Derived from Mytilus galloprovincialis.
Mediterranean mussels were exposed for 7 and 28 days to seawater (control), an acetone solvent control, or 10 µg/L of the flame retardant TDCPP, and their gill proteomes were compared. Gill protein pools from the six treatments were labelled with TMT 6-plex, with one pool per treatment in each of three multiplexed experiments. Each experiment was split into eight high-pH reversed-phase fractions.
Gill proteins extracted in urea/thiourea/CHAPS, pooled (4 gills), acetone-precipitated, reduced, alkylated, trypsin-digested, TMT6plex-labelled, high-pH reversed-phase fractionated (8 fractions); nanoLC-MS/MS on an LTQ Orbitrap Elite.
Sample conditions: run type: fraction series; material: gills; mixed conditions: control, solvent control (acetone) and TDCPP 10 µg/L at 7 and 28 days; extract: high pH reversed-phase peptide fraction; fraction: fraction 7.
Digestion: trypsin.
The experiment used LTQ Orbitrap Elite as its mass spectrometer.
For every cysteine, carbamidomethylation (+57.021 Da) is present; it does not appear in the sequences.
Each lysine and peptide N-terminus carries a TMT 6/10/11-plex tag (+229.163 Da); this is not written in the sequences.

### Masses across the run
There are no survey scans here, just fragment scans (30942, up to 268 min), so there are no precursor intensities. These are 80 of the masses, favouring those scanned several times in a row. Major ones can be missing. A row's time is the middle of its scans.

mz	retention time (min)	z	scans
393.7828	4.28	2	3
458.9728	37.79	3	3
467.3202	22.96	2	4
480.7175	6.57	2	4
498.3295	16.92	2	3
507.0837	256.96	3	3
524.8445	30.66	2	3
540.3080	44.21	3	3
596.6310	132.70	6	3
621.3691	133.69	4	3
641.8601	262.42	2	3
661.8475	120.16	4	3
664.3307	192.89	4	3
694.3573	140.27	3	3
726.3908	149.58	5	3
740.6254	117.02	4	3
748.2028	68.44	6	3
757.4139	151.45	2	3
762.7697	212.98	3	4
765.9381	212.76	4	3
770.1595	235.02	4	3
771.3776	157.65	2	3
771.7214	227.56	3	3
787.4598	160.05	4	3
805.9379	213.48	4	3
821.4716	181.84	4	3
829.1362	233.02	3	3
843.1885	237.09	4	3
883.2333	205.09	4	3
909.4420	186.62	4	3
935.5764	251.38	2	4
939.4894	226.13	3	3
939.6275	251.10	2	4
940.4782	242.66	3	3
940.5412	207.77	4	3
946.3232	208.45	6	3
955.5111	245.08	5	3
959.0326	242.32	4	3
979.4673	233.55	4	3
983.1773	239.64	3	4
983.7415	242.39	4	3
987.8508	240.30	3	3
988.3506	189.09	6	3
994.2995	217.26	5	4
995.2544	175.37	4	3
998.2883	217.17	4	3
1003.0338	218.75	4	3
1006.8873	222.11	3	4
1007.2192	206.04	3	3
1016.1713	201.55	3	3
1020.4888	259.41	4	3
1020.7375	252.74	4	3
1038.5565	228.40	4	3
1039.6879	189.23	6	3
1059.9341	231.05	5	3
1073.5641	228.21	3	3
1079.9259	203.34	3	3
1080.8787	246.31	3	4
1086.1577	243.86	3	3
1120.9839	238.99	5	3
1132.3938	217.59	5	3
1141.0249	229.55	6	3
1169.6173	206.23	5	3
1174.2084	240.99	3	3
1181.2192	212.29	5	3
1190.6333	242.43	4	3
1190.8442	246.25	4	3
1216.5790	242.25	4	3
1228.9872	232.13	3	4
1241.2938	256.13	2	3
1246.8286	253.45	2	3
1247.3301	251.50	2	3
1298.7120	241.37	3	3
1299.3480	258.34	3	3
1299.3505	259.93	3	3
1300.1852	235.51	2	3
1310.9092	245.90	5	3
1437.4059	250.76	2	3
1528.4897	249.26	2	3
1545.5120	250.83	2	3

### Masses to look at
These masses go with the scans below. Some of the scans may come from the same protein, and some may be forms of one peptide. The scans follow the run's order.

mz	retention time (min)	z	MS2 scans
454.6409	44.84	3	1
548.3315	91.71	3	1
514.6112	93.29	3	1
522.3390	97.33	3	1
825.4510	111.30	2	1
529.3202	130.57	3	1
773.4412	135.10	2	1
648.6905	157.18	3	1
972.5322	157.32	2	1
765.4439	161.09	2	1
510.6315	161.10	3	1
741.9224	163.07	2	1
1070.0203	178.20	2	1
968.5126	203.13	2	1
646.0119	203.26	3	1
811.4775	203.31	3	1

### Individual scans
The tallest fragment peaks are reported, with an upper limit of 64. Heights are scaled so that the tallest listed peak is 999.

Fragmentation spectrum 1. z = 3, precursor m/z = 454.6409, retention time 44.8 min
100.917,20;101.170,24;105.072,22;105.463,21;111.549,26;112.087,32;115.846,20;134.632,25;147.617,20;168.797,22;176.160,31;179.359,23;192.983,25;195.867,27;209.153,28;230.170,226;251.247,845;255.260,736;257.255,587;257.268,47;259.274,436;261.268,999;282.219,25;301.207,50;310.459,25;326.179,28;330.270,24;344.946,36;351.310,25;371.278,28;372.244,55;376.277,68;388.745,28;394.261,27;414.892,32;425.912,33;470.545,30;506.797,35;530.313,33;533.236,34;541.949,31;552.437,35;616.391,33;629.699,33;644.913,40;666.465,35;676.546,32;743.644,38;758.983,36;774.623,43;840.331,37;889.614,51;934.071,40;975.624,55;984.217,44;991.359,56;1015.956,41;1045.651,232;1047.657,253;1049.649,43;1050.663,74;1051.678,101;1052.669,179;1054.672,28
First choice: AATGVKK [leaning]
Protein: Translationally-controlled tumor protein homolog (TCTP, G9G141), if the peptide is right
Labelled peaks:
100.917,20 (unknown);101.170,24 (unknown);105.072,22 (unknown);105.463,21 (unknown);111.549,26 (unknown);112.087,32 (unknown);115.846,20 (unknown);134.632,25 (unknown);147.617,20 (unknown);168.797,22 (unknown);176.160,31 (unknown);179.359,23 (unknown);192.983,25 (unknown);195.867,27 (unknown);209.153,28 (unknown);230.170,226 (intact tag);251.247,845 (unknown);255.260,736 (unknown);257.255,587 (unknown);257.268,47 (unknown);259.274,436 (unknown);261.268,999 (unknown);282.219,25 (unknown);301.207,50 (b1);310.459,25 (unknown);326.179,28 (unknown);330.270,24 (unknown);344.946,36 (unknown);351.310,25 (unknown);371.278,28 (unknown);372.244,55 (b2);376.277,68 (y1);388.745,28 (unknown);394.261,27 (unknown);414.892,32 (unknown);425.912,33 (unknown);470.545,30 (unknown);506.797,35 (unknown);530.313,33 (b4);533.236,34 (unknown);541.949,31 (unknown);552.437,35 (unknown);616.391,33 (unknown);629.699,33 (unknown);644.913,40 (unknown);666.465,35 (unknown);676.546,32 (unknown);743.644,38 (unknown);758.983,36 (unknown);774.623,43 (unknown);840.331,37 (unknown);889.614,51 (unknown);934.071,40 (unknown);975.624,55 (unknown);984.217,44 (unknown);991.359,56 (unknown);1015.956,41 (unknown);1045.651,232 (unknown);1047.657,253 (unknown);1049.649,43 (unknown);1050.663,74 (unknown);1051.678,101 (unknown);1052.669,179 (unknown);1054.672,28 (unknown)

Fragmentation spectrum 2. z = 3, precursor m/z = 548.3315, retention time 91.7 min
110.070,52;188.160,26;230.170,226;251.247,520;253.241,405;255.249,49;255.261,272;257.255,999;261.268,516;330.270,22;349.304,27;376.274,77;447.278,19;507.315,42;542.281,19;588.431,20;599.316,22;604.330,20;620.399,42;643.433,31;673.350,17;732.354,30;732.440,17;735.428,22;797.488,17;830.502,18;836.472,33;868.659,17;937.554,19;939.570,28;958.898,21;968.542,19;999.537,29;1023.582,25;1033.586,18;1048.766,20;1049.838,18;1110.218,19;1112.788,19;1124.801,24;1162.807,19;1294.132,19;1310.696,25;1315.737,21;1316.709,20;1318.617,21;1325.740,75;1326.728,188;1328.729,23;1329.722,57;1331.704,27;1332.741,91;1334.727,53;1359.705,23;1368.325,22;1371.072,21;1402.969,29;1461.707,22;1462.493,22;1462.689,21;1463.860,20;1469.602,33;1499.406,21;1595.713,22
First choice: GKYTDIMK [fairly confident]
Protein: a variant or close relative of thiopurine S-methyltransferase (MGAL_10B062599, A0A8B6DL36)
Labelled peaks:
110.070,52 (unknown);188.160,26 (unknown);230.170,226 (intact tag);251.247,520 (unknown);253.241,405 (unknown);255.249,49 (unknown);255.261,272 (unknown);257.255,999 (unknown);261.268,516 (unknown);330.270,22 (unknown);349.304,27 (unknown);376.274,77 (y1);447.278,19 (unknown);507.315,42 (y2);542.281,19 (unknown);588.431,20 (unknown);599.316,22 (unknown);604.330,20 (unknown);620.399,42 (y3);643.433,31 (unknown);673.350,17 (unknown);732.354,30 (unknown);732.440,17 (unknown);735.428,22 (y4);797.488,17 (unknown);830.502,18 (unknown);836.472,33 (y5);868.659,17 (unknown);937.554,19 (unknown);939.570,28 (unknown);958.898,21 (unknown);968.542,19 (unknown);999.537,29 (y6);1023.582,25 (b5);1033.586,18 (unknown);1048.766,20 (unknown);1049.838,18 (unknown);1110.218,19 (unknown);1112.788,19 (unknown);1124.801,24 (unknown);1162.807,19 (unknown);1294.132,19 (unknown);1310.696,25 (unknown);1315.737,21 (unknown);1316.709,20 (unknown);1318.617,21 (unknown);1325.740,75 (unknown);1326.728,188 (unknown);1328.729,23 (unknown);1329.722,57 (unknown);1331.704,27 (unknown);1332.741,91 (unknown);1334.727,53 (unknown);1359.705,23 (unknown);1368.325,22 (unknown);1371.072,21 (unknown);1402.969,29 (unknown);1461.707,22 (unknown);1462.493,22 (unknown);1462.689,21 (unknown);1463.860,20 (unknown);1469.602,33 (unknown);1499.406,21 (unknown);1595.713,22 (unknown)

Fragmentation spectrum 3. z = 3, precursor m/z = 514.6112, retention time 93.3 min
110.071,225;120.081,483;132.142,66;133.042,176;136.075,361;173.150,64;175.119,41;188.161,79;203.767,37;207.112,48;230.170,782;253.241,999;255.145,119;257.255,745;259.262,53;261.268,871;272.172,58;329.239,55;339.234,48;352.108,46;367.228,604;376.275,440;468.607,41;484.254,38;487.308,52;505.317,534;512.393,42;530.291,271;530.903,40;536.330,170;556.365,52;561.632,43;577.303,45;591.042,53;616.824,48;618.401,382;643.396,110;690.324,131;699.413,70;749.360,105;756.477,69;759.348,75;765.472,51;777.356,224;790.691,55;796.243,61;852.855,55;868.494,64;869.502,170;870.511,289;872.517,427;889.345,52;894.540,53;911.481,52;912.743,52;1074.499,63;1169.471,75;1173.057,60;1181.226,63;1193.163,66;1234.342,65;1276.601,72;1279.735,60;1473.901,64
First choice: HYCSFLEK [confident]
Protein: Translation initiation factor 3 subunit J (MGAL_10B060697, A0A8B6BXP6)
Labelled peaks:
110.071,225 (imm(H));120.081,483 (imm(F));132.142,66 (unknown);133.042,176 (imm(C(cam)));136.075,361 (imm(Y));173.150,64 (unknown);175.119,41 (unknown);188.161,79 (unknown);203.767,37 (unknown);207.112,48 (unknown);230.170,782 (intact tag);253.241,999 (unknown);255.145,119 (unknown);257.255,745 (unknown);259.262,53 (unknown);261.268,871 (unknown);272.172,58 (unknown);329.239,55 (unknown);339.234,48 (a1);352.108,46 (unknown);367.228,604 (b1);376.275,440 (y1);468.607,41 (unknown);484.254,38 (unknown);487.308,52 (y2-H2O);505.317,534 (y2);512.393,42 (unknown);530.291,271 (b2);530.903,40 (unknown);536.330,170 (unknown);556.365,52 (unknown);561.632,43 (unknown);577.303,45 (unknown);591.042,53 (unknown);616.824,48 (unknown);618.401,382 (y3);643.396,110 (unknown);690.324,131 (b3);699.413,70 (unknown);749.360,105 (a4);756.477,69 (unknown);759.348,75 (b4-H2O);765.472,51 (y4);777.356,224 (b4);790.691,55 (unknown);796.243,61 (unknown);852.855,55 (unknown);868.494,64 (unknown);869.502,170 (unknown);870.511,289 (unknown);872.517,427 (unknown);889.345,52 (unknown);894.540,53 (unknown);911.481,52 (unknown);912.743,52 (unknown);1074.499,63 (unknown);1169.471,75 (unknown);1173.057,60 (unknown);1181.226,63 (unknown);1193.163,66 (unknown);1234.342,65 (unknown);1276.601,72 (unknown);1279.735,60 (unknown);1473.901,64 (unknown)

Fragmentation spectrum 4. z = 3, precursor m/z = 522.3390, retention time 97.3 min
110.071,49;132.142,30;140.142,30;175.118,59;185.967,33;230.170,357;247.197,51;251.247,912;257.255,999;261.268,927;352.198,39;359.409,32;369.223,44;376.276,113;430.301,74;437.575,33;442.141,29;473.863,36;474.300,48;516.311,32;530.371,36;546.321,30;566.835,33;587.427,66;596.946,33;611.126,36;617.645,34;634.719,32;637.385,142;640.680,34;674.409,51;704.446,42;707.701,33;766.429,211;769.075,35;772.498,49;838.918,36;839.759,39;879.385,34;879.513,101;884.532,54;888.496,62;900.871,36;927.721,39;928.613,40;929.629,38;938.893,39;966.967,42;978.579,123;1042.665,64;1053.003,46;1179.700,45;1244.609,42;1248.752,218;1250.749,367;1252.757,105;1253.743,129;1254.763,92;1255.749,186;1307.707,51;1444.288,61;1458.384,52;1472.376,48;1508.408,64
First choice: KVLENFK [fairly confident]
Protein: Translationally-controlled tumor protein homolog (TCTP, G9G141)
Labelled peaks:
110.071,49 (unknown);132.142,30 (unknown);140.142,30 (unknown);175.118,59 (unknown);185.967,33 (unknown);230.170,357 (intact tag);247.197,51 (unknown);251.247,912 (unknown);257.255,999 (unknown);261.268,927 (unknown);352.198,39 (unknown);359.409,32 (unknown);369.223,44 (unknown);376.276,113 (y1);430.301,74 (unknown);437.575,33 (unknown);442.141,29 (unknown);473.863,36 (unknown);474.300,48 (unknown);516.311,32 (unknown);530.371,36 (unknown);546.321,30 (unknown);566.835,33 (unknown);587.427,66 (b1);596.946,33 (unknown);611.126,36 (unknown);617.645,34 (unknown);634.719,32 (unknown);637.385,142 (y3);640.680,34 (unknown);674.409,51 (unknown);704.446,42 (unknown);707.701,33 (unknown);766.429,211 (y4);769.075,35 (unknown);772.498,49 (unknown);838.918,36 (unknown);839.759,39 (unknown);879.385,34 (unknown);879.513,101 (y5);884.532,54 (unknown);888.496,62 (unknown);900.871,36 (unknown);927.721,39 (unknown);928.613,40 (unknown);929.629,38 (unknown);938.893,39 (unknown);966.967,42 (unknown);978.579,123 (y6);1042.665,64 (b5);1053.003,46 (unknown);1179.700,45 (unknown);1244.609,42 (unknown);1248.752,218 (unknown);1250.749,367 (unknown);1252.757,105 (unknown);1253.743,129 (unknown);1254.763,92 (unknown);1255.749,186 (unknown);1307.707,51 (unknown);1444.288,61 (unknown);1458.384,52 (unknown);1472.376,48 (unknown);1508.408,64 (unknown)

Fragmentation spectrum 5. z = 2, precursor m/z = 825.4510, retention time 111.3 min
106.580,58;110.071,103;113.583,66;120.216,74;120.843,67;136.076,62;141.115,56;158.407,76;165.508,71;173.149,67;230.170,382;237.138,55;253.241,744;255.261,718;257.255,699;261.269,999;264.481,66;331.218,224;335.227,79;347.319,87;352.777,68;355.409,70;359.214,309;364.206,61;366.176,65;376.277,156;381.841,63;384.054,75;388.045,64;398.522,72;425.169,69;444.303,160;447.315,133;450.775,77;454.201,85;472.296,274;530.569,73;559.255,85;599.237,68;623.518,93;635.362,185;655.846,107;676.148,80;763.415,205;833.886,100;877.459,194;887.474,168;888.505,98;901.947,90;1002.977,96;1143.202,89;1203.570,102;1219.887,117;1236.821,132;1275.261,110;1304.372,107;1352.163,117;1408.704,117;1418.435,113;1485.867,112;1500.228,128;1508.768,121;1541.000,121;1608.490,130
First choice: ELYQNYYAK [confident]
Protein: Heparan sulfate proteoglycan 2 (Perlecan) (MGAL_10B082162, A0A8B6H9R0)
Labelled peaks:
106.580,58 (unknown);110.071,103 (unknown);113.583,66 (unknown);120.216,74 (unknown);120.843,67 (unknown);136.076,62 (imm(Y));141.115,56 (unknown);158.407,76 (unknown);165.508,71 (unknown);173.149,67 (unknown);230.170,382 (intact tag);237.138,55 (unknown);253.241,744 (unknown);255.261,718 (unknown);257.255,699 (unknown);261.269,999 (unknown);264.481,66 (unknown);331.218,224 (a1);335.227,79 (unknown);347.319,87 (unknown);352.777,68 (unknown);355.409,70 (unknown);359.214,309 (b1);364.206,61 (unknown);366.176,65 (unknown);376.277,156 (y1);381.841,63 (unknown);384.054,75 (unknown);388.045,64 (unknown);398.522,72 (unknown);425.169,69 (unknown);444.303,160 (a2);447.315,133 (y2);450.775,77 (unknown);454.201,85 (unknown);472.296,274 (b2);530.569,73 (unknown);559.255,85 (unknown);599.237,68 (unknown);623.518,93 (unknown);635.362,185 (b3);655.846,107 (unknown);676.148,80 (unknown);763.415,205 (b4);833.886,100 (unknown);877.459,194 (b5);887.474,168 (y5);888.505,98 (unknown);901.947,90 (unknown);1002.977,96 (unknown);1143.202,89 (unknown);1203.570,102 (b7);1219.887,117 (unknown);1236.821,132 (unknown);1275.261,110 (unknown);1304.372,107 (unknown);1352.163,117 (unknown);1408.704,117 (unknown);1418.435,113 (unknown);1485.867,112 (unknown);1500.228,128 (unknown);1508.768,121 (unknown);1541.000,121 (unknown);1608.490,130 (unknown)

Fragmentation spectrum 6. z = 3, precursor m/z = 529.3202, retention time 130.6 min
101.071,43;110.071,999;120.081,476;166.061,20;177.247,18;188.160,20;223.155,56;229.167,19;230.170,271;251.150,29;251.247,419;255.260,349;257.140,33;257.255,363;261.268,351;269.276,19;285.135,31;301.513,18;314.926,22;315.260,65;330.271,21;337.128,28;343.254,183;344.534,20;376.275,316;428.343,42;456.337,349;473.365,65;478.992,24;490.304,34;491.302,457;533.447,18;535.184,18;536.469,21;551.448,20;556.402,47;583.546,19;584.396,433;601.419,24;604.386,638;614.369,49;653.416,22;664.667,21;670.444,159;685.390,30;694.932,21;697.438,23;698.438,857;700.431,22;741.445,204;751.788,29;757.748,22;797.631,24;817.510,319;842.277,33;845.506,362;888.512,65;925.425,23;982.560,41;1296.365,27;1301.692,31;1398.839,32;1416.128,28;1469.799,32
First choice: LLQNFHIDK [confident]
Protein: Tyrosine-protein kinase shark (MGAL_10B045549, A0A8B6FTS3)
Labelled peaks:
101.071,43 (imm(Q));110.071,999 (imm(H));120.081,476 (imm(F));166.061,20 (unknown);177.247,18 (unknown);188.160,20 (unknown);223.155,56 (internal HI-CO);229.167,19 (unknown);230.170,271 (intact tag);251.150,29 (internal HI);251.247,419 (unknown);255.260,349 (unknown);257.140,33 (internal FH-CO);257.255,363 (unknown);261.268,351 (unknown);269.276,19 (unknown);285.135,31 (internal FH);301.513,18 (unknown);314.926,22 (unknown);315.260,65 (a1);330.271,21 (unknown);337.128,28 (unknown);343.254,183 (b1);344.534,20 (unknown);376.275,316 (y1);428.343,42 (a2);456.337,349 (b2);473.365,65 (unknown);478.992,24 (unknown);490.304,34 (unknown);491.302,457 (y2);533.447,18 (unknown);535.184,18 (unknown);536.469,21 (unknown);551.448,20 (unknown);556.402,47 (a3);583.546,19 (unknown);584.396,433 (b3);601.419,24 (unknown);604.386,638 (y3);614.369,49 (unknown);653.416,22 (unknown);664.667,21 (unknown);670.444,159 (a4);685.390,30 (unknown);694.932,21 (unknown);697.438,23 (unknown);698.438,857 (b4);700.431,22 (unknown);741.445,204 (y4);751.788,29 (unknown);757.748,22 (unknown);797.631,24 (unknown);817.510,319 (a5);842.277,33 (unknown);845.506,362 (b5);888.512,65 (y5);925.425,23 (unknown);982.560,41 (b6);1296.365,27 (unknown);1301.692,31 (unknown);1398.839,32 (unknown);1416.128,28 (unknown);1469.799,32 (unknown)

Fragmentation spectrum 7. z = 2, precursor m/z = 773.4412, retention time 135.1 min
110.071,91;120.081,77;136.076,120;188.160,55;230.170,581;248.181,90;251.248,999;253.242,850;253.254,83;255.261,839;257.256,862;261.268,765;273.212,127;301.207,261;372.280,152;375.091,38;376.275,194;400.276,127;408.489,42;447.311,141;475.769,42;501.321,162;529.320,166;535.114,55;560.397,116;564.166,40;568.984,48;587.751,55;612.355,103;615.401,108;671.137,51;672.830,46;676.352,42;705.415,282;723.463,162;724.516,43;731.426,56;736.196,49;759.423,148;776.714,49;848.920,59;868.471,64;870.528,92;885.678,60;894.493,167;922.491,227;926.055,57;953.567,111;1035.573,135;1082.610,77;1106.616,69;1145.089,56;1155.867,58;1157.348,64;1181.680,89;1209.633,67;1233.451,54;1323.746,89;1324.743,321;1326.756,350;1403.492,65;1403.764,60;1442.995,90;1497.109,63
First choice: AVEM[+15.9949]FYLAK [confident]
Protein: thiopurine S-methyltransferase (MGAL_10B062599, A0A8B6DL36)
Labelled peaks:
110.071,91 (unknown);120.081,77 (imm(F));136.076,120 (imm(Y));188.160,55 (unknown);230.170,581 (intact tag);248.181,90 (unknown);251.248,999 (unknown);253.242,850 (unknown);253.254,83 (unknown);255.261,839 (unknown);257.256,862 (unknown);261.268,765 (unknown);273.212,127 (a1);301.207,261 (b1);372.280,152 (a2);375.091,38 (unknown);376.275,194 (y1);400.276,127 (b2);408.489,42 (unknown);447.311,141 (y2);475.769,42 (unknown);501.321,162 (a3);529.320,166 (b3);535.114,55 (unknown);560.397,116 (y3);564.166,40 (unknown);568.984,48 (unknown);587.751,55 (unknown);612.355,103 (b4-CH4SO);615.401,108 (unknown);671.137,51 (unknown);672.830,46 (unknown);676.352,42 (b4);705.415,282 (unknown);723.463,162 (y4);724.516,43 (unknown);731.426,56 (unknown);736.196,49 (unknown);759.423,148 (b5-CH4SO);776.714,49 (unknown);848.920,59 (unknown);868.471,64 (unknown);870.528,92 (y5);885.678,60 (unknown);894.493,167 (unknown);922.491,227 (b6-CH4SO);926.055,57 (unknown);953.567,111 (y6-CH4SO);1035.573,135 (b7-CH4SO);1082.610,77 (y7-CH4SO);1106.616,69 (unknown);1145.089,56 (unknown);1155.867,58 (unknown);1157.348,64 (unknown);1181.680,89 (y8-CH4SO);1209.633,67 (unknown);1233.451,54 (unknown);1323.746,89 (unknown);1324.743,321 (unknown);1326.756,350 (unknown);1403.492,65 (unknown);1403.764,60 (unknown);1442.995,90 (unknown);1497.109,63 (unknown)

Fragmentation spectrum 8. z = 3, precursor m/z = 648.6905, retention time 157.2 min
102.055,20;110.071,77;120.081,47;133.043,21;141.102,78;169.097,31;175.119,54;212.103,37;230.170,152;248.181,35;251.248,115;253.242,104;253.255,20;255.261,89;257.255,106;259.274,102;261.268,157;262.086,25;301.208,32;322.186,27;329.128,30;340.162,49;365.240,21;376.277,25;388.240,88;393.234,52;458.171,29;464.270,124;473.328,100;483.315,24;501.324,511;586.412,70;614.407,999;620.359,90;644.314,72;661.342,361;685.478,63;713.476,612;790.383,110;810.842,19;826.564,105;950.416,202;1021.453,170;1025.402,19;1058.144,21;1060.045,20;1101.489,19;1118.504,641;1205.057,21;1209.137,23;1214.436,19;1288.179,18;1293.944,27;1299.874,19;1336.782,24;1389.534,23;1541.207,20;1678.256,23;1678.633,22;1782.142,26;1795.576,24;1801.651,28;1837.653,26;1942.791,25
First choice: ASLLVIPACEPNQFR [confident]
Protein: Heparan sulfate proteoglycan 2 (Perlecan) (MGAL_10B082162, A0A8B6H9R0)
Labelled peaks:
102.055,20 (imm(E));110.071,77 (unknown);120.081,47 (imm(F));133.043,21 (imm(C(cam)));141.102,78 (internal PA-CO);169.097,31 (internal PA);175.119,54 (y1);212.103,37 (internal PN);230.170,152 (intact tag);248.181,35 (unknown);251.248,115 (unknown);253.242,104 (unknown);253.255,20 (unknown);255.261,89 (unknown);257.255,106 (unknown);259.274,102 (unknown);261.268,157 (unknown);262.086,25 (unknown);301.208,32 (b1);322.186,27 (y2);329.128,30 (internal PAC);340.162,49 (internal PNQ);365.240,21 (unknown);376.277,25 (unknown);388.240,88 (b2);393.234,52 (unknown);458.171,29 (internal PACE);464.270,124 (unknown);473.328,100 (a3);483.315,24 (b3-H2O);501.324,511 (b3);586.412,70 (a4);614.407,999 (b4);620.359,90 (unknown);644.314,72 (y5-NH3);661.342,361 (y5);685.478,63 (a5);713.476,612 (b5);790.383,110 (y6);810.842,19 (unknown);826.564,105 (b6);950.416,202 (y7);1021.453,170 (y8);1025.402,19 (unknown);1058.144,21 (unknown);1060.045,20 (unknown);1101.489,19 (y9-NH3);1118.504,641 (y9);1205.057,21 (unknown);1209.137,23 (unknown);1214.436,19 (unknown);1288.179,18 (unknown);1293.944,27 (unknown);1299.874,19 (unknown);1336.782,24 (unknown);1389.534,23 (unknown);1541.207,20 (unknown);1678.256,23 (unknown);1678.633,22 (unknown);1782.142,26 (unknown);1795.576,24 (unknown);1801.651,28 (unknown);1837.653,26 (unknown);1942.791,25 (unknown)

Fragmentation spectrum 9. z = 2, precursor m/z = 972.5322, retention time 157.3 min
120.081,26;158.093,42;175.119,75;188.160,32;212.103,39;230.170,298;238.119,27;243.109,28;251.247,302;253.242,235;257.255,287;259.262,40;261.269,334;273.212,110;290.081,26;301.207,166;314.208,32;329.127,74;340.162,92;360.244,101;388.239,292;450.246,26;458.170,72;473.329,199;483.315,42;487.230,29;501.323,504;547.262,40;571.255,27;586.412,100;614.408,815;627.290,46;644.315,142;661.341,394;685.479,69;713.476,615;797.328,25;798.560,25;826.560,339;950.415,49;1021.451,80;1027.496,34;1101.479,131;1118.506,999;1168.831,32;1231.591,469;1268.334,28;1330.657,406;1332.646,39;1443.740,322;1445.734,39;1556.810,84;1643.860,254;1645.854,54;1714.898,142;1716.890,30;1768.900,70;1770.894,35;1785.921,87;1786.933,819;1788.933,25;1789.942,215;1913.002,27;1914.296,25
Same neutral mass as scan 8, in a different charge state and at about the same time. Shared peaks include that scan's b4, b5, b6, y1, y5, y7, y8 and y9.
First choice: ASLLVIPACEPNQFR [confident]
Protein: Heparan sulfate proteoglycan 2 (Perlecan) (MGAL_10B082162, A0A8B6H9R0)
Labelled peaks:
120.081,26 (imm(F));158.093,42 (y1-NH3);175.119,75 (y1);188.160,32 (unknown);212.103,39 (internal PN);230.170,298 (intact tag);238.119,27 (unknown);243.109,28 (internal NQ);251.247,302 (unknown);253.242,235 (unknown);257.255,287 (unknown);259.262,40 (unknown);261.269,334 (unknown);273.212,110 (a1);290.081,26 (internal CE);301.207,166 (b1);314.208,32 (internal SLL);329.127,74 (internal PAC);340.162,92 (internal PNQ);360.244,101 (a2);388.239,292 (b2);450.246,26 (y3);458.170,72 (internal PACE);473.329,199 (a3);483.315,42 (b3-H2O);487.230,29 (internal PNQF);501.323,504 (b3);547.262,40 (y4-NH3);571.255,27 (unknown);586.412,100 (a4);614.408,815 (b4);627.290,46 (unknown);644.315,142 (y5-NH3);661.341,394 (y5);685.479,69 (a5);713.476,615 (b5);797.328,25 (unknown);798.560,25 (a6);826.560,339 (b6);950.415,49 (y7);1021.451,80 (y8);1027.496,34 (unknown);1101.479,131 (y9-NH3);1118.506,999 (y9);1168.831,32 (unknown);1231.591,469 (y10);1268.334,28 (unknown);1330.657,406 (y11);1332.646,39 (unknown);1443.740,322 (y12);1445.734,39 (unknown);1556.810,84 (unknown);1643.860,254 (y14);1645.854,54 (unknown);1714.898,142 (unknown);1716.890,30 (unknown);1768.900,70 (unknown);1770.894,35 (unknown);1785.921,87 (unknown);1786.933,819 (unknown);1788.933,25 (unknown);1789.942,215 (unknown);1913.002,27 (unknown);1914.296,25 (unknown)

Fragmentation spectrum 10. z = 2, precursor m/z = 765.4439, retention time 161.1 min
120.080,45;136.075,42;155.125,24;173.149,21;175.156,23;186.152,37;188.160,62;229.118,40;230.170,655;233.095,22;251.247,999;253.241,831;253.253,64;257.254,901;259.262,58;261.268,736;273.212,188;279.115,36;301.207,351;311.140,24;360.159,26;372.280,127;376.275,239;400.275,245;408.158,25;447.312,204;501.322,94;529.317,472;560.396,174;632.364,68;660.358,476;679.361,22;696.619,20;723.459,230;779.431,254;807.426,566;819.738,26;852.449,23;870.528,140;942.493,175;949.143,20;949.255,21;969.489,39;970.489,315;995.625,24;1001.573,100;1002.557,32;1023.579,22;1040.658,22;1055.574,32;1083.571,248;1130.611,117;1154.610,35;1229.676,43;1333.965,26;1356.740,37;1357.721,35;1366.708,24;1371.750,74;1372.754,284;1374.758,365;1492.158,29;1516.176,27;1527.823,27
Compared with scan 7, the neutral mass is about 15.99 Da lighter. Shared peaks include scan 7's b1, b2, b3, y1, y2, y3, y4 and y5. Shifted by that mass: scan 7's b4 to 660.358.
First choice: AVEMFYLAK [confident]
Protein: thiopurine S-methyltransferase (MGAL_10B062599, A0A8B6DL36)
Labelled peaks:
120.080,45 (imm(F));136.075,42 (imm(Y));155.125,24 (unknown);173.149,21 (unknown);175.156,23 (unknown);186.152,37 (unknown);188.160,62 (unknown);229.118,40 (internal VE);230.170,655 (intact tag);233.095,22 (unknown);251.247,999 (unknown);253.241,831 (unknown);253.253,64 (unknown);257.254,901 (unknown);259.262,58 (unknown);261.268,736 (unknown);273.212,188 (a1);279.115,36 (internal MF);301.207,351 (b1);311.140,24 (internal FY);360.159,26 (internal VEM);372.280,127 (a2);376.275,239 (y1);400.275,245 (b2);408.158,25 (internal EMF);447.312,204 (y2);501.322,94 (a3);529.317,472 (b3);560.396,174 (y3);632.364,68 (a4);660.358,476 (b4);679.361,22 (unknown);696.619,20 (unknown);723.459,230 (y4);779.431,254 (a5);807.426,566 (b5);819.738,26 (unknown);852.449,23 (unknown);870.528,140 (y5);942.493,175 (a6);949.143,20 (unknown);949.255,21 (unknown);969.489,39 (unknown);970.489,315 (b6);995.625,24 (unknown);1001.573,100 (y6);1002.557,32 (unknown);1023.579,22 (unknown);1040.658,22 (unknown);1055.574,32 (a7);1083.571,248 (b7);1130.611,117 (y7);1154.610,35 (b8);1229.676,43 (y8);1333.965,26 (unknown);1356.740,37 (unknown);1357.721,35 (unknown);1366.708,24 (unknown);1371.750,74 (unknown);1372.754,284 (unknown);1374.758,365 (unknown);1492.158,29 (unknown);1516.176,27 (unknown);1527.823,27 (unknown)

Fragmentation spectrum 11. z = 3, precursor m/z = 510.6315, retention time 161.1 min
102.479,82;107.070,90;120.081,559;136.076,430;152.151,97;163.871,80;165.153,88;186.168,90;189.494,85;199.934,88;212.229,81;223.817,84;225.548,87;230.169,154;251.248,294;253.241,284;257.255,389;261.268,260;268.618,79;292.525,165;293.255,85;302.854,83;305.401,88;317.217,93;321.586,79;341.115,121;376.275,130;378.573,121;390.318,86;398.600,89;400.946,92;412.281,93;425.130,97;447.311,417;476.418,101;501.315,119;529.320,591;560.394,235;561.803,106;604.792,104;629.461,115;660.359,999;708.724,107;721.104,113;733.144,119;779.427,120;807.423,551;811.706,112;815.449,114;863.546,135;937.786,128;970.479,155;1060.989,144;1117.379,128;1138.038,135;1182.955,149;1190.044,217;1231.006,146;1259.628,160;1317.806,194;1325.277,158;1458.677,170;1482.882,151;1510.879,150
The same neutral mass as scan 10, in a different charge state and at about the same time. Recurring here: scan 10's b3, b4, b5, b6, y1, y2 and y3.
First choice: AVEMFYLAK [confident]
Protein: thiopurine S-methyltransferase (MGAL_10B062599, A0A8B6DL36)
Labelled peaks:
102.479,82 (unknown);107.070,90 (unknown);120.081,559 (imm(F));136.076,430 (imm(Y));152.151,97 (unknown);163.871,80 (unknown);165.153,88 (unknown);186.168,90 (unknown);189.494,85 (unknown);199.934,88 (unknown);212.229,81 (unknown);223.817,84 (unknown);225.548,87 (unknown);230.169,154 (intact tag);251.248,294 (unknown);253.241,284 (unknown);257.255,389 (unknown);261.268,260 (unknown);268.618,79 (unknown);292.525,165 (unknown);293.255,85 (unknown);302.854,83 (unknown);305.401,88 (unknown);317.217,93 (unknown);321.586,79 (unknown);341.115,121 (unknown);376.275,130 (y1);378.573,121 (unknown);390.318,86 (unknown);398.600,89 (unknown);400.946,92 (unknown);412.281,93 (unknown);425.130,97 (unknown);447.311,417 (y2);476.418,101 (unknown);501.315,119 (a3);529.320,591 (b3);560.394,235 (y3);561.803,106 (unknown);604.792,104 (unknown);629.461,115 (unknown);660.359,999 (b4);708.724,107 (unknown);721.104,113 (unknown);733.144,119 (unknown);779.427,120 (a5);807.423,551 (b5);811.706,112 (unknown);815.449,114 (unknown);863.546,135 (unknown);937.786,128 (unknown);970.479,155 (b6);1060.989,144 (unknown);1117.379,128 (unknown);1138.038,135 (unknown);1182.955,149 (unknown);1190.044,217 (unknown);1231.006,146 (unknown);1259.628,160 (unknown);1317.806,194 (unknown);1325.277,158 (unknown);1458.677,170 (unknown);1482.882,151 (unknown);1510.879,150 (unknown)

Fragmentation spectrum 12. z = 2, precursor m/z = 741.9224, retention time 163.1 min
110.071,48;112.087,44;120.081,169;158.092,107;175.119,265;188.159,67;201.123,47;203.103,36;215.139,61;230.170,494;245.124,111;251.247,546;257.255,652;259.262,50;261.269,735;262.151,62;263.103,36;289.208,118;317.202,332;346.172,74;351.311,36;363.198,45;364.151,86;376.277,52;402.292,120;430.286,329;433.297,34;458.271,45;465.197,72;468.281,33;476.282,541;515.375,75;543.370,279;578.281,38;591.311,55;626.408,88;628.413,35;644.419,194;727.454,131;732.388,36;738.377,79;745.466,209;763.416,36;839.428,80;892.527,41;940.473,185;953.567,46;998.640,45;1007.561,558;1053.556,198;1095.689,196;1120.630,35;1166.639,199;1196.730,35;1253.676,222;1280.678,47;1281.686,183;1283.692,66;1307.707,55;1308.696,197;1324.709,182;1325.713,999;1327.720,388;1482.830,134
First choice: SLLTTFDLTSR [confident]
Protein: Heparan sulfate proteoglycan 2 (Perlecan) (MGAL_10B082162, A0A8B6H9R0)
Labelled peaks:
110.071,48 (unknown);112.087,44 (imm(R-NH3));120.081,169 (imm(F));158.092,107 (y1-NH3);175.119,265 (y1);188.159,67 (unknown);201.123,47 (unknown);203.103,36 (internal TT);215.139,61 (internal LT);230.170,494 (intact tag);245.124,111 (y2-NH3);251.247,546 (unknown);257.255,652 (unknown);259.262,50 (unknown);261.269,735 (unknown);262.151,62 (y2);263.103,36 (internal FD);289.208,118 (a1);317.202,332 (b1);346.172,74 (y3-NH3);351.311,36 (unknown);363.198,45 (y3);364.151,86 (internal TFD);376.277,52 (unknown);402.292,120 (a2);430.286,329 (b2);433.297,34 (unknown);458.271,45 (y4-H2O);465.197,72 (internal TTFD);468.281,33 (unknown);476.282,541 (y4);515.375,75 (a3);543.370,279 (b3);578.281,38 (unknown);591.311,55 (y5);626.408,88 (b4-H2O);628.413,35 (unknown);644.419,194 (b4);727.454,131 (b5-H2O);732.388,36 (unknown);738.377,79 (y6);745.466,209 (b5);763.416,36 (unknown);839.428,80 (y7);892.527,41 (b6);940.473,185 (y8);953.567,46 (unknown);998.640,45 (unknown);1007.561,558 (b7);1053.556,198 (y9);1095.689,196 (unknown);1120.630,35 (unknown);1166.639,199 (y10);1196.730,35 (unknown);1253.676,222 (unknown);1280.678,47 (unknown);1281.686,183 (unknown);1283.692,66 (unknown);1307.707,55 (unknown);1308.696,197 (unknown);1324.709,182 (unknown);1325.713,999 (unknown);1327.720,388 (unknown);1482.830,134 (parent)

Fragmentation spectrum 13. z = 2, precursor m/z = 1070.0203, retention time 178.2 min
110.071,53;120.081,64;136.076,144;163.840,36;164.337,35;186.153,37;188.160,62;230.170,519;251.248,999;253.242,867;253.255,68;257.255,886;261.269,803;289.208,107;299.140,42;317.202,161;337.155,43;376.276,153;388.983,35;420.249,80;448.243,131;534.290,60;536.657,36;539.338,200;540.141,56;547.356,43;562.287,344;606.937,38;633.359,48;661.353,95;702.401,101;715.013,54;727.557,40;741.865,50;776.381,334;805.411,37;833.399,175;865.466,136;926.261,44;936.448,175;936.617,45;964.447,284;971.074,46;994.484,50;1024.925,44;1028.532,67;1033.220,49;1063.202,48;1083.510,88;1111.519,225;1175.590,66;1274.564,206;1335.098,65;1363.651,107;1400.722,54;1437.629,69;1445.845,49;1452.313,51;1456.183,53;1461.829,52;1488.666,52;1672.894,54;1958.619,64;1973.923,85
First choice: SMNVDGMFYYYYK [confident]
Protein: thiopurine S-methyltransferase (MGAL_10B062599, A0A8B6DL36)
Labelled peaks:
110.071,53 (unknown);120.081,64 (imm(F));136.076,144 (imm(Y));163.840,36 (unknown);164.337,35 (unknown);186.153,37 (unknown);188.160,62 (unknown);230.170,519 (intact tag);251.248,999 (unknown);253.242,867 (unknown);253.255,68 (unknown);257.255,886 (unknown);261.269,803 (unknown);289.208,107 (a1);299.140,42 (unknown);317.202,161 (b1);337.155,43 (unknown);376.276,153 (y1);388.983,35 (unknown);420.249,80 (a2);448.243,131 (b2);534.290,60 (a3);536.657,36 (unknown);539.338,200 (y2);540.141,56 (unknown);547.356,43 (unknown);562.287,344 (b3);606.937,38 (unknown);633.359,48 (a4);661.353,95 (b4);702.401,101 (y3);715.013,54 (unknown);727.557,40 (unknown);741.865,50 (unknown);776.381,334 (b5);805.411,37 (a6);833.399,175 (b6);865.466,136 (y4);926.261,44 (unknown);936.448,175 (a7);936.617,45 (unknown);964.447,284 (b7);971.074,46 (unknown);994.484,50 (unknown);1024.925,44 (unknown);1028.532,67 (y5);1033.220,49 (unknown);1063.202,48 (unknown);1083.510,88 (a8);1111.519,225 (b8);1175.590,66 (y6);1274.564,206 (b9);1335.098,65 (unknown);1363.651,107 (y8);1400.722,54 (unknown);1437.629,69 (b10);1445.845,49 (unknown);1452.313,51 (unknown);1456.183,53 (unknown);1461.829,52 (unknown);1488.666,52 (unknown);1672.894,54 (unknown);1958.619,64 (unknown);1973.923,85 (unknown)

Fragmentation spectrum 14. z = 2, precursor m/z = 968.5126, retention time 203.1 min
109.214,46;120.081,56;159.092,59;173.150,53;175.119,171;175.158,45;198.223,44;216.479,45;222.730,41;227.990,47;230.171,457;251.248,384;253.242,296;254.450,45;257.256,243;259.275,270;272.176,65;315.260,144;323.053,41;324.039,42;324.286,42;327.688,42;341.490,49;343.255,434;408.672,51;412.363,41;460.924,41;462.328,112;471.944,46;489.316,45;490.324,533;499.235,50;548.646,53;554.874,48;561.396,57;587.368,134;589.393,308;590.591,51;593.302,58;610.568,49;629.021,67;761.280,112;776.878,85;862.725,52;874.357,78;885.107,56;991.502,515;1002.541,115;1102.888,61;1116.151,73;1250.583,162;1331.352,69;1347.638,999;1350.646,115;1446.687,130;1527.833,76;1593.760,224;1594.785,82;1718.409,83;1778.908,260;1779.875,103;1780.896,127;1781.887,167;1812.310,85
First choice: LFVPGSDGMSEIWLR [confident]
Protein: Kindlin 2 (MGAL_10B024058, A0A8B6HSW4)
Labelled peaks:
109.214,46 (unknown);120.081,56 (imm(F));159.092,59 (imm(W));173.150,53 (unknown);175.119,171 (y1);175.158,45 (unknown);198.223,44 (unknown);216.479,45 (unknown);222.730,41 (unknown);227.990,47 (unknown);230.171,457 (intact tag);251.248,384 (unknown);253.242,296 (unknown);254.450,45 (unknown);257.256,243 (unknown);259.275,270 (unknown);272.176,65 (unknown);315.260,144 (a1);323.053,41 (unknown);324.039,42 (unknown);324.286,42 (unknown);327.688,42 (unknown);341.490,49 (unknown);343.255,434 (b1);408.672,51 (unknown);412.363,41 (unknown);460.924,41 (unknown);462.328,112 (a2);471.944,46 (unknown);489.316,45 (unknown);490.324,533 (b2);499.235,50 (unknown);548.646,53 (unknown);554.874,48 (unknown);561.396,57 (a3);587.368,134 (y4);589.393,308 (b3);590.591,51 (unknown);593.302,58 (unknown);610.568,49 (unknown);629.021,67 (unknown);761.280,112 (unknown);776.878,85 (unknown);862.725,52 (unknown);874.357,78 (unknown);885.107,56 (unknown);991.502,515 (y8);1002.541,115 (b8);1102.888,61 (unknown);1116.151,73 (unknown);1250.583,162 (y11);1331.352,69 (unknown);1347.638,999 (y12);1350.646,115 (unknown);1446.687,130 (unknown);1527.833,76 (unknown);1593.760,224 (y14);1594.785,82 (unknown);1718.409,83 (unknown);1778.908,260 (unknown);1779.875,103 (unknown);1780.896,127 (unknown);1781.887,167 (unknown);1812.310,85 (unknown)

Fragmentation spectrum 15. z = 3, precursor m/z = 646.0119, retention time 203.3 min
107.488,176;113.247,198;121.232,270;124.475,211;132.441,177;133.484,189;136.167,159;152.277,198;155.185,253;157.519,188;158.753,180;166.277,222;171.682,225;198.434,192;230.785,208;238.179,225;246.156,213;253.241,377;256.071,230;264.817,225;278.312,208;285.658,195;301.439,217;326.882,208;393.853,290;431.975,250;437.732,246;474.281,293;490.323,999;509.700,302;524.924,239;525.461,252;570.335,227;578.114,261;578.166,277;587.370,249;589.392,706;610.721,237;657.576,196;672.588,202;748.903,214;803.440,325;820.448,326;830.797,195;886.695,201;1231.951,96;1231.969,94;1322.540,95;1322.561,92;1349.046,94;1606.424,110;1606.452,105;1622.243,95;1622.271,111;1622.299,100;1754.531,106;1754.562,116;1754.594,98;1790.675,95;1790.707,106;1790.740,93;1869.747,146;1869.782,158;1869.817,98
Same neutral mass as scan 14, in a different charge state and at about the same time. The peaks in common include that scan's b2, b3 and y4.
First choice: LFVPGSDGMSEIWLR [fairly confident]
Protein: Kindlin 2 (MGAL_10B024058, A0A8B6HSW4)
Labelled peaks:
107.488,176 (unknown);113.247,198 (unknown);121.232,270 (unknown);124.475,211 (unknown);132.441,177 (unknown);133.484,189 (unknown);136.167,159 (unknown);152.277,198 (unknown);155.185,253 (unknown);157.519,188 (unknown);158.753,180 (unknown);166.277,222 (unknown);171.682,225 (unknown);198.434,192 (unknown);230.785,208 (unknown);238.179,225 (unknown);246.156,213 (unknown);253.241,377 (unknown);256.071,230 (unknown);264.817,225 (unknown);278.312,208 (unknown);285.658,195 (unknown);301.439,217 (unknown);326.882,208 (unknown);393.853,290 (unknown);431.975,250 (unknown);437.732,246 (unknown);474.281,293 (y3);490.323,999 (b2);509.700,302 (unknown);524.924,239 (unknown);525.461,252 (unknown);570.335,227 (y4-NH3);578.114,261 (unknown);578.166,277 (unknown);587.370,249 (y4);589.392,706 (b3);610.721,237 (unknown);657.576,196 (unknown);672.588,202 (unknown);748.903,214 (unknown);803.440,325 (y6);820.448,326 (unknown);830.797,195 (unknown);886.695,201 (unknown);1231.951,96 (unknown);1231.969,94 (unknown);1322.540,95 (unknown);1322.561,92 (unknown);1349.046,94 (unknown);1606.424,110 (unknown);1606.452,105 (unknown);1622.243,95 (unknown);1622.271,111 (unknown);1622.299,100 (unknown);1754.531,106 (unknown);1754.562,116 (unknown);1754.594,98 (unknown);1790.675,95 (unknown);1790.707,106 (unknown);1790.740,93 (unknown);1869.747,146 (unknown);1869.782,158 (unknown);1869.817,98 (unknown)

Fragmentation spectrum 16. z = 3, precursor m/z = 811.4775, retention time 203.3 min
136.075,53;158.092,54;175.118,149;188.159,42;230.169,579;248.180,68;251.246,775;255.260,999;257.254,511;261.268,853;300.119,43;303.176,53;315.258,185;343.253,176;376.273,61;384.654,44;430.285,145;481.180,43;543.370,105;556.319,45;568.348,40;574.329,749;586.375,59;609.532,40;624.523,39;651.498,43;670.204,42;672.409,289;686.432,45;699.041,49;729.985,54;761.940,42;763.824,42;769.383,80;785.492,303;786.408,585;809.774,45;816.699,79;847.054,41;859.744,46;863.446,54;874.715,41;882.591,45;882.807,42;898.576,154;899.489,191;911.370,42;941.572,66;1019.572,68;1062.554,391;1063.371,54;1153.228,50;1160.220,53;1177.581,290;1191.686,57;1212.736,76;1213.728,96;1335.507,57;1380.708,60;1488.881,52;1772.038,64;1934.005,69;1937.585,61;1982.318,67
First choice: LSLELLKDYIPDSLAQR [confident]
Protein: WW domain-containing oxidoreductase (MGAL_10B022414, A0A8B6EIP0)
Labelled peaks:
136.075,53 (imm(Y));158.092,54 (y1-NH3);175.118,149 (y1);188.159,42 (unknown);230.169,579 (intact tag);248.180,68 (unknown);251.246,775 (unknown);255.260,999 (unknown);257.254,511 (unknown);261.268,853 (unknown);300.119,43 (internal PDS);303.176,53 (y2);315.258,185 (a1);343.253,176 (b1);376.273,61 (unknown);384.654,44 (unknown);430.285,145 (b2);481.180,43 (unknown);543.370,105 (b3);556.319,45 (y5-H2O);568.348,40 (unknown);574.329,749 (y5);586.375,59 (internal LKD);609.532,40 (unknown);624.523,39 (unknown);651.498,43 (unknown);670.204,42 (unknown);672.409,289 (b4);686.432,45 (unknown);699.041,49 (unknown);729.985,54 (unknown);761.940,42 (unknown);763.824,42 (unknown);769.383,80 (y7-NH3);785.492,303 (b5);786.408,585 (y7);809.774,45 (unknown);816.699,79 (unknown);847.054,41 (unknown);859.744,46 (unknown);863.446,54 (unknown);874.715,41 (unknown);882.591,45 (unknown);882.807,42 (unknown);898.576,154 (b6);899.489,191 (y8);911.370,42 (unknown);941.572,66 (unknown);1019.572,68 (unknown);1062.554,391 (y9);1063.371,54 (unknown);1153.228,50 (unknown);1160.220,53 (unknown);1177.581,290 (y10);1191.686,57 (unknown);1212.736,76 (unknown);1213.728,96 (unknown);1335.507,57 (unknown);1380.708,60 (unknown);1488.881,52 (unknown);1772.038,64 (unknown);1934.005,69 (unknown);1937.585,61 (unknown);1982.318,67 (unknown)

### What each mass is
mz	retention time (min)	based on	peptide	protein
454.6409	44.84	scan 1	AATGVKK (uncertain)	TCTP, if the peptide is right
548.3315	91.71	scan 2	GKYTDIMK	a variant or close relative of thiopurine S-methyltransferase (A0A8B6DL36)
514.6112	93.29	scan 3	HYCSFLEK	Translation initiation factor 3 subunit J (A0A8B6BXP6)
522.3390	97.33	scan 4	KVLENFK	TCTP
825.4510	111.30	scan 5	ELYQNYYAK	Heparan sulfate proteoglycan 2 (Perlecan) (A0A8B6H9R0)
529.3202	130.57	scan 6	LLQNFHIDK	Tyrosine-protein kinase shark (A0A8B6FTS3)
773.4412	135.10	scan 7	AVEM[+15.9949]FYLAK	thiopurine S-methyltransferase (A0A8B6DL36)
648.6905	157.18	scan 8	ASLLVIPACEPNQFR	Heparan sulfate proteoglycan 2 (Perlecan) (A0A8B6H9R0)
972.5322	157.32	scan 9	ASLLVIPACEPNQFR	Heparan sulfate proteoglycan 2 (Perlecan) (A0A8B6H9R0)
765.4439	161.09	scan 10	AVEMFYLAK	thiopurine S-methyltransferase (A0A8B6DL36)
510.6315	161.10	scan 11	AVEMFYLAK	thiopurine S-methyltransferase (A0A8B6DL36)
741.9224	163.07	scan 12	SLLTTFDLTSR	Heparan sulfate proteoglycan 2 (Perlecan) (A0A8B6H9R0)
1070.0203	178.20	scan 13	SMNVDGMFYYYYK	thiopurine S-methyltransferase (A0A8B6DL36)
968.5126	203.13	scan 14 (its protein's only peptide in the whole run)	LFVPGSDGMSEIWLR	Kindlin 2 (A0A8B6HSW4) (rests on one peptide)
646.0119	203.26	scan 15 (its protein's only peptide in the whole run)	LFVPGSDGMSEIWLR	Kindlin 2 (A0A8B6HSW4) (rests on one peptide)
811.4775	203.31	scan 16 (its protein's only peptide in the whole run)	LSLELLKDYIPDSLAQR	WW domain-containing oxidoreductase (A0A8B6EIP0) (rests on one peptide)

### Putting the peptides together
- Scans 2, 7, 10, 11 and 13: 3 peptides of thiopurine S-methyltransferase (MGAL_10B062599, A0A8B6DL36) or of its close relatives.
- Scans 5, 8, 9 and 12: 3 peptides of Heparan sulfate proteoglycan 2 (Perlecan) (MGAL_10B082162, A0A8B6H9R0). These scans cover residues 143-153, 314-322 and 682-696 of its 2284 residues.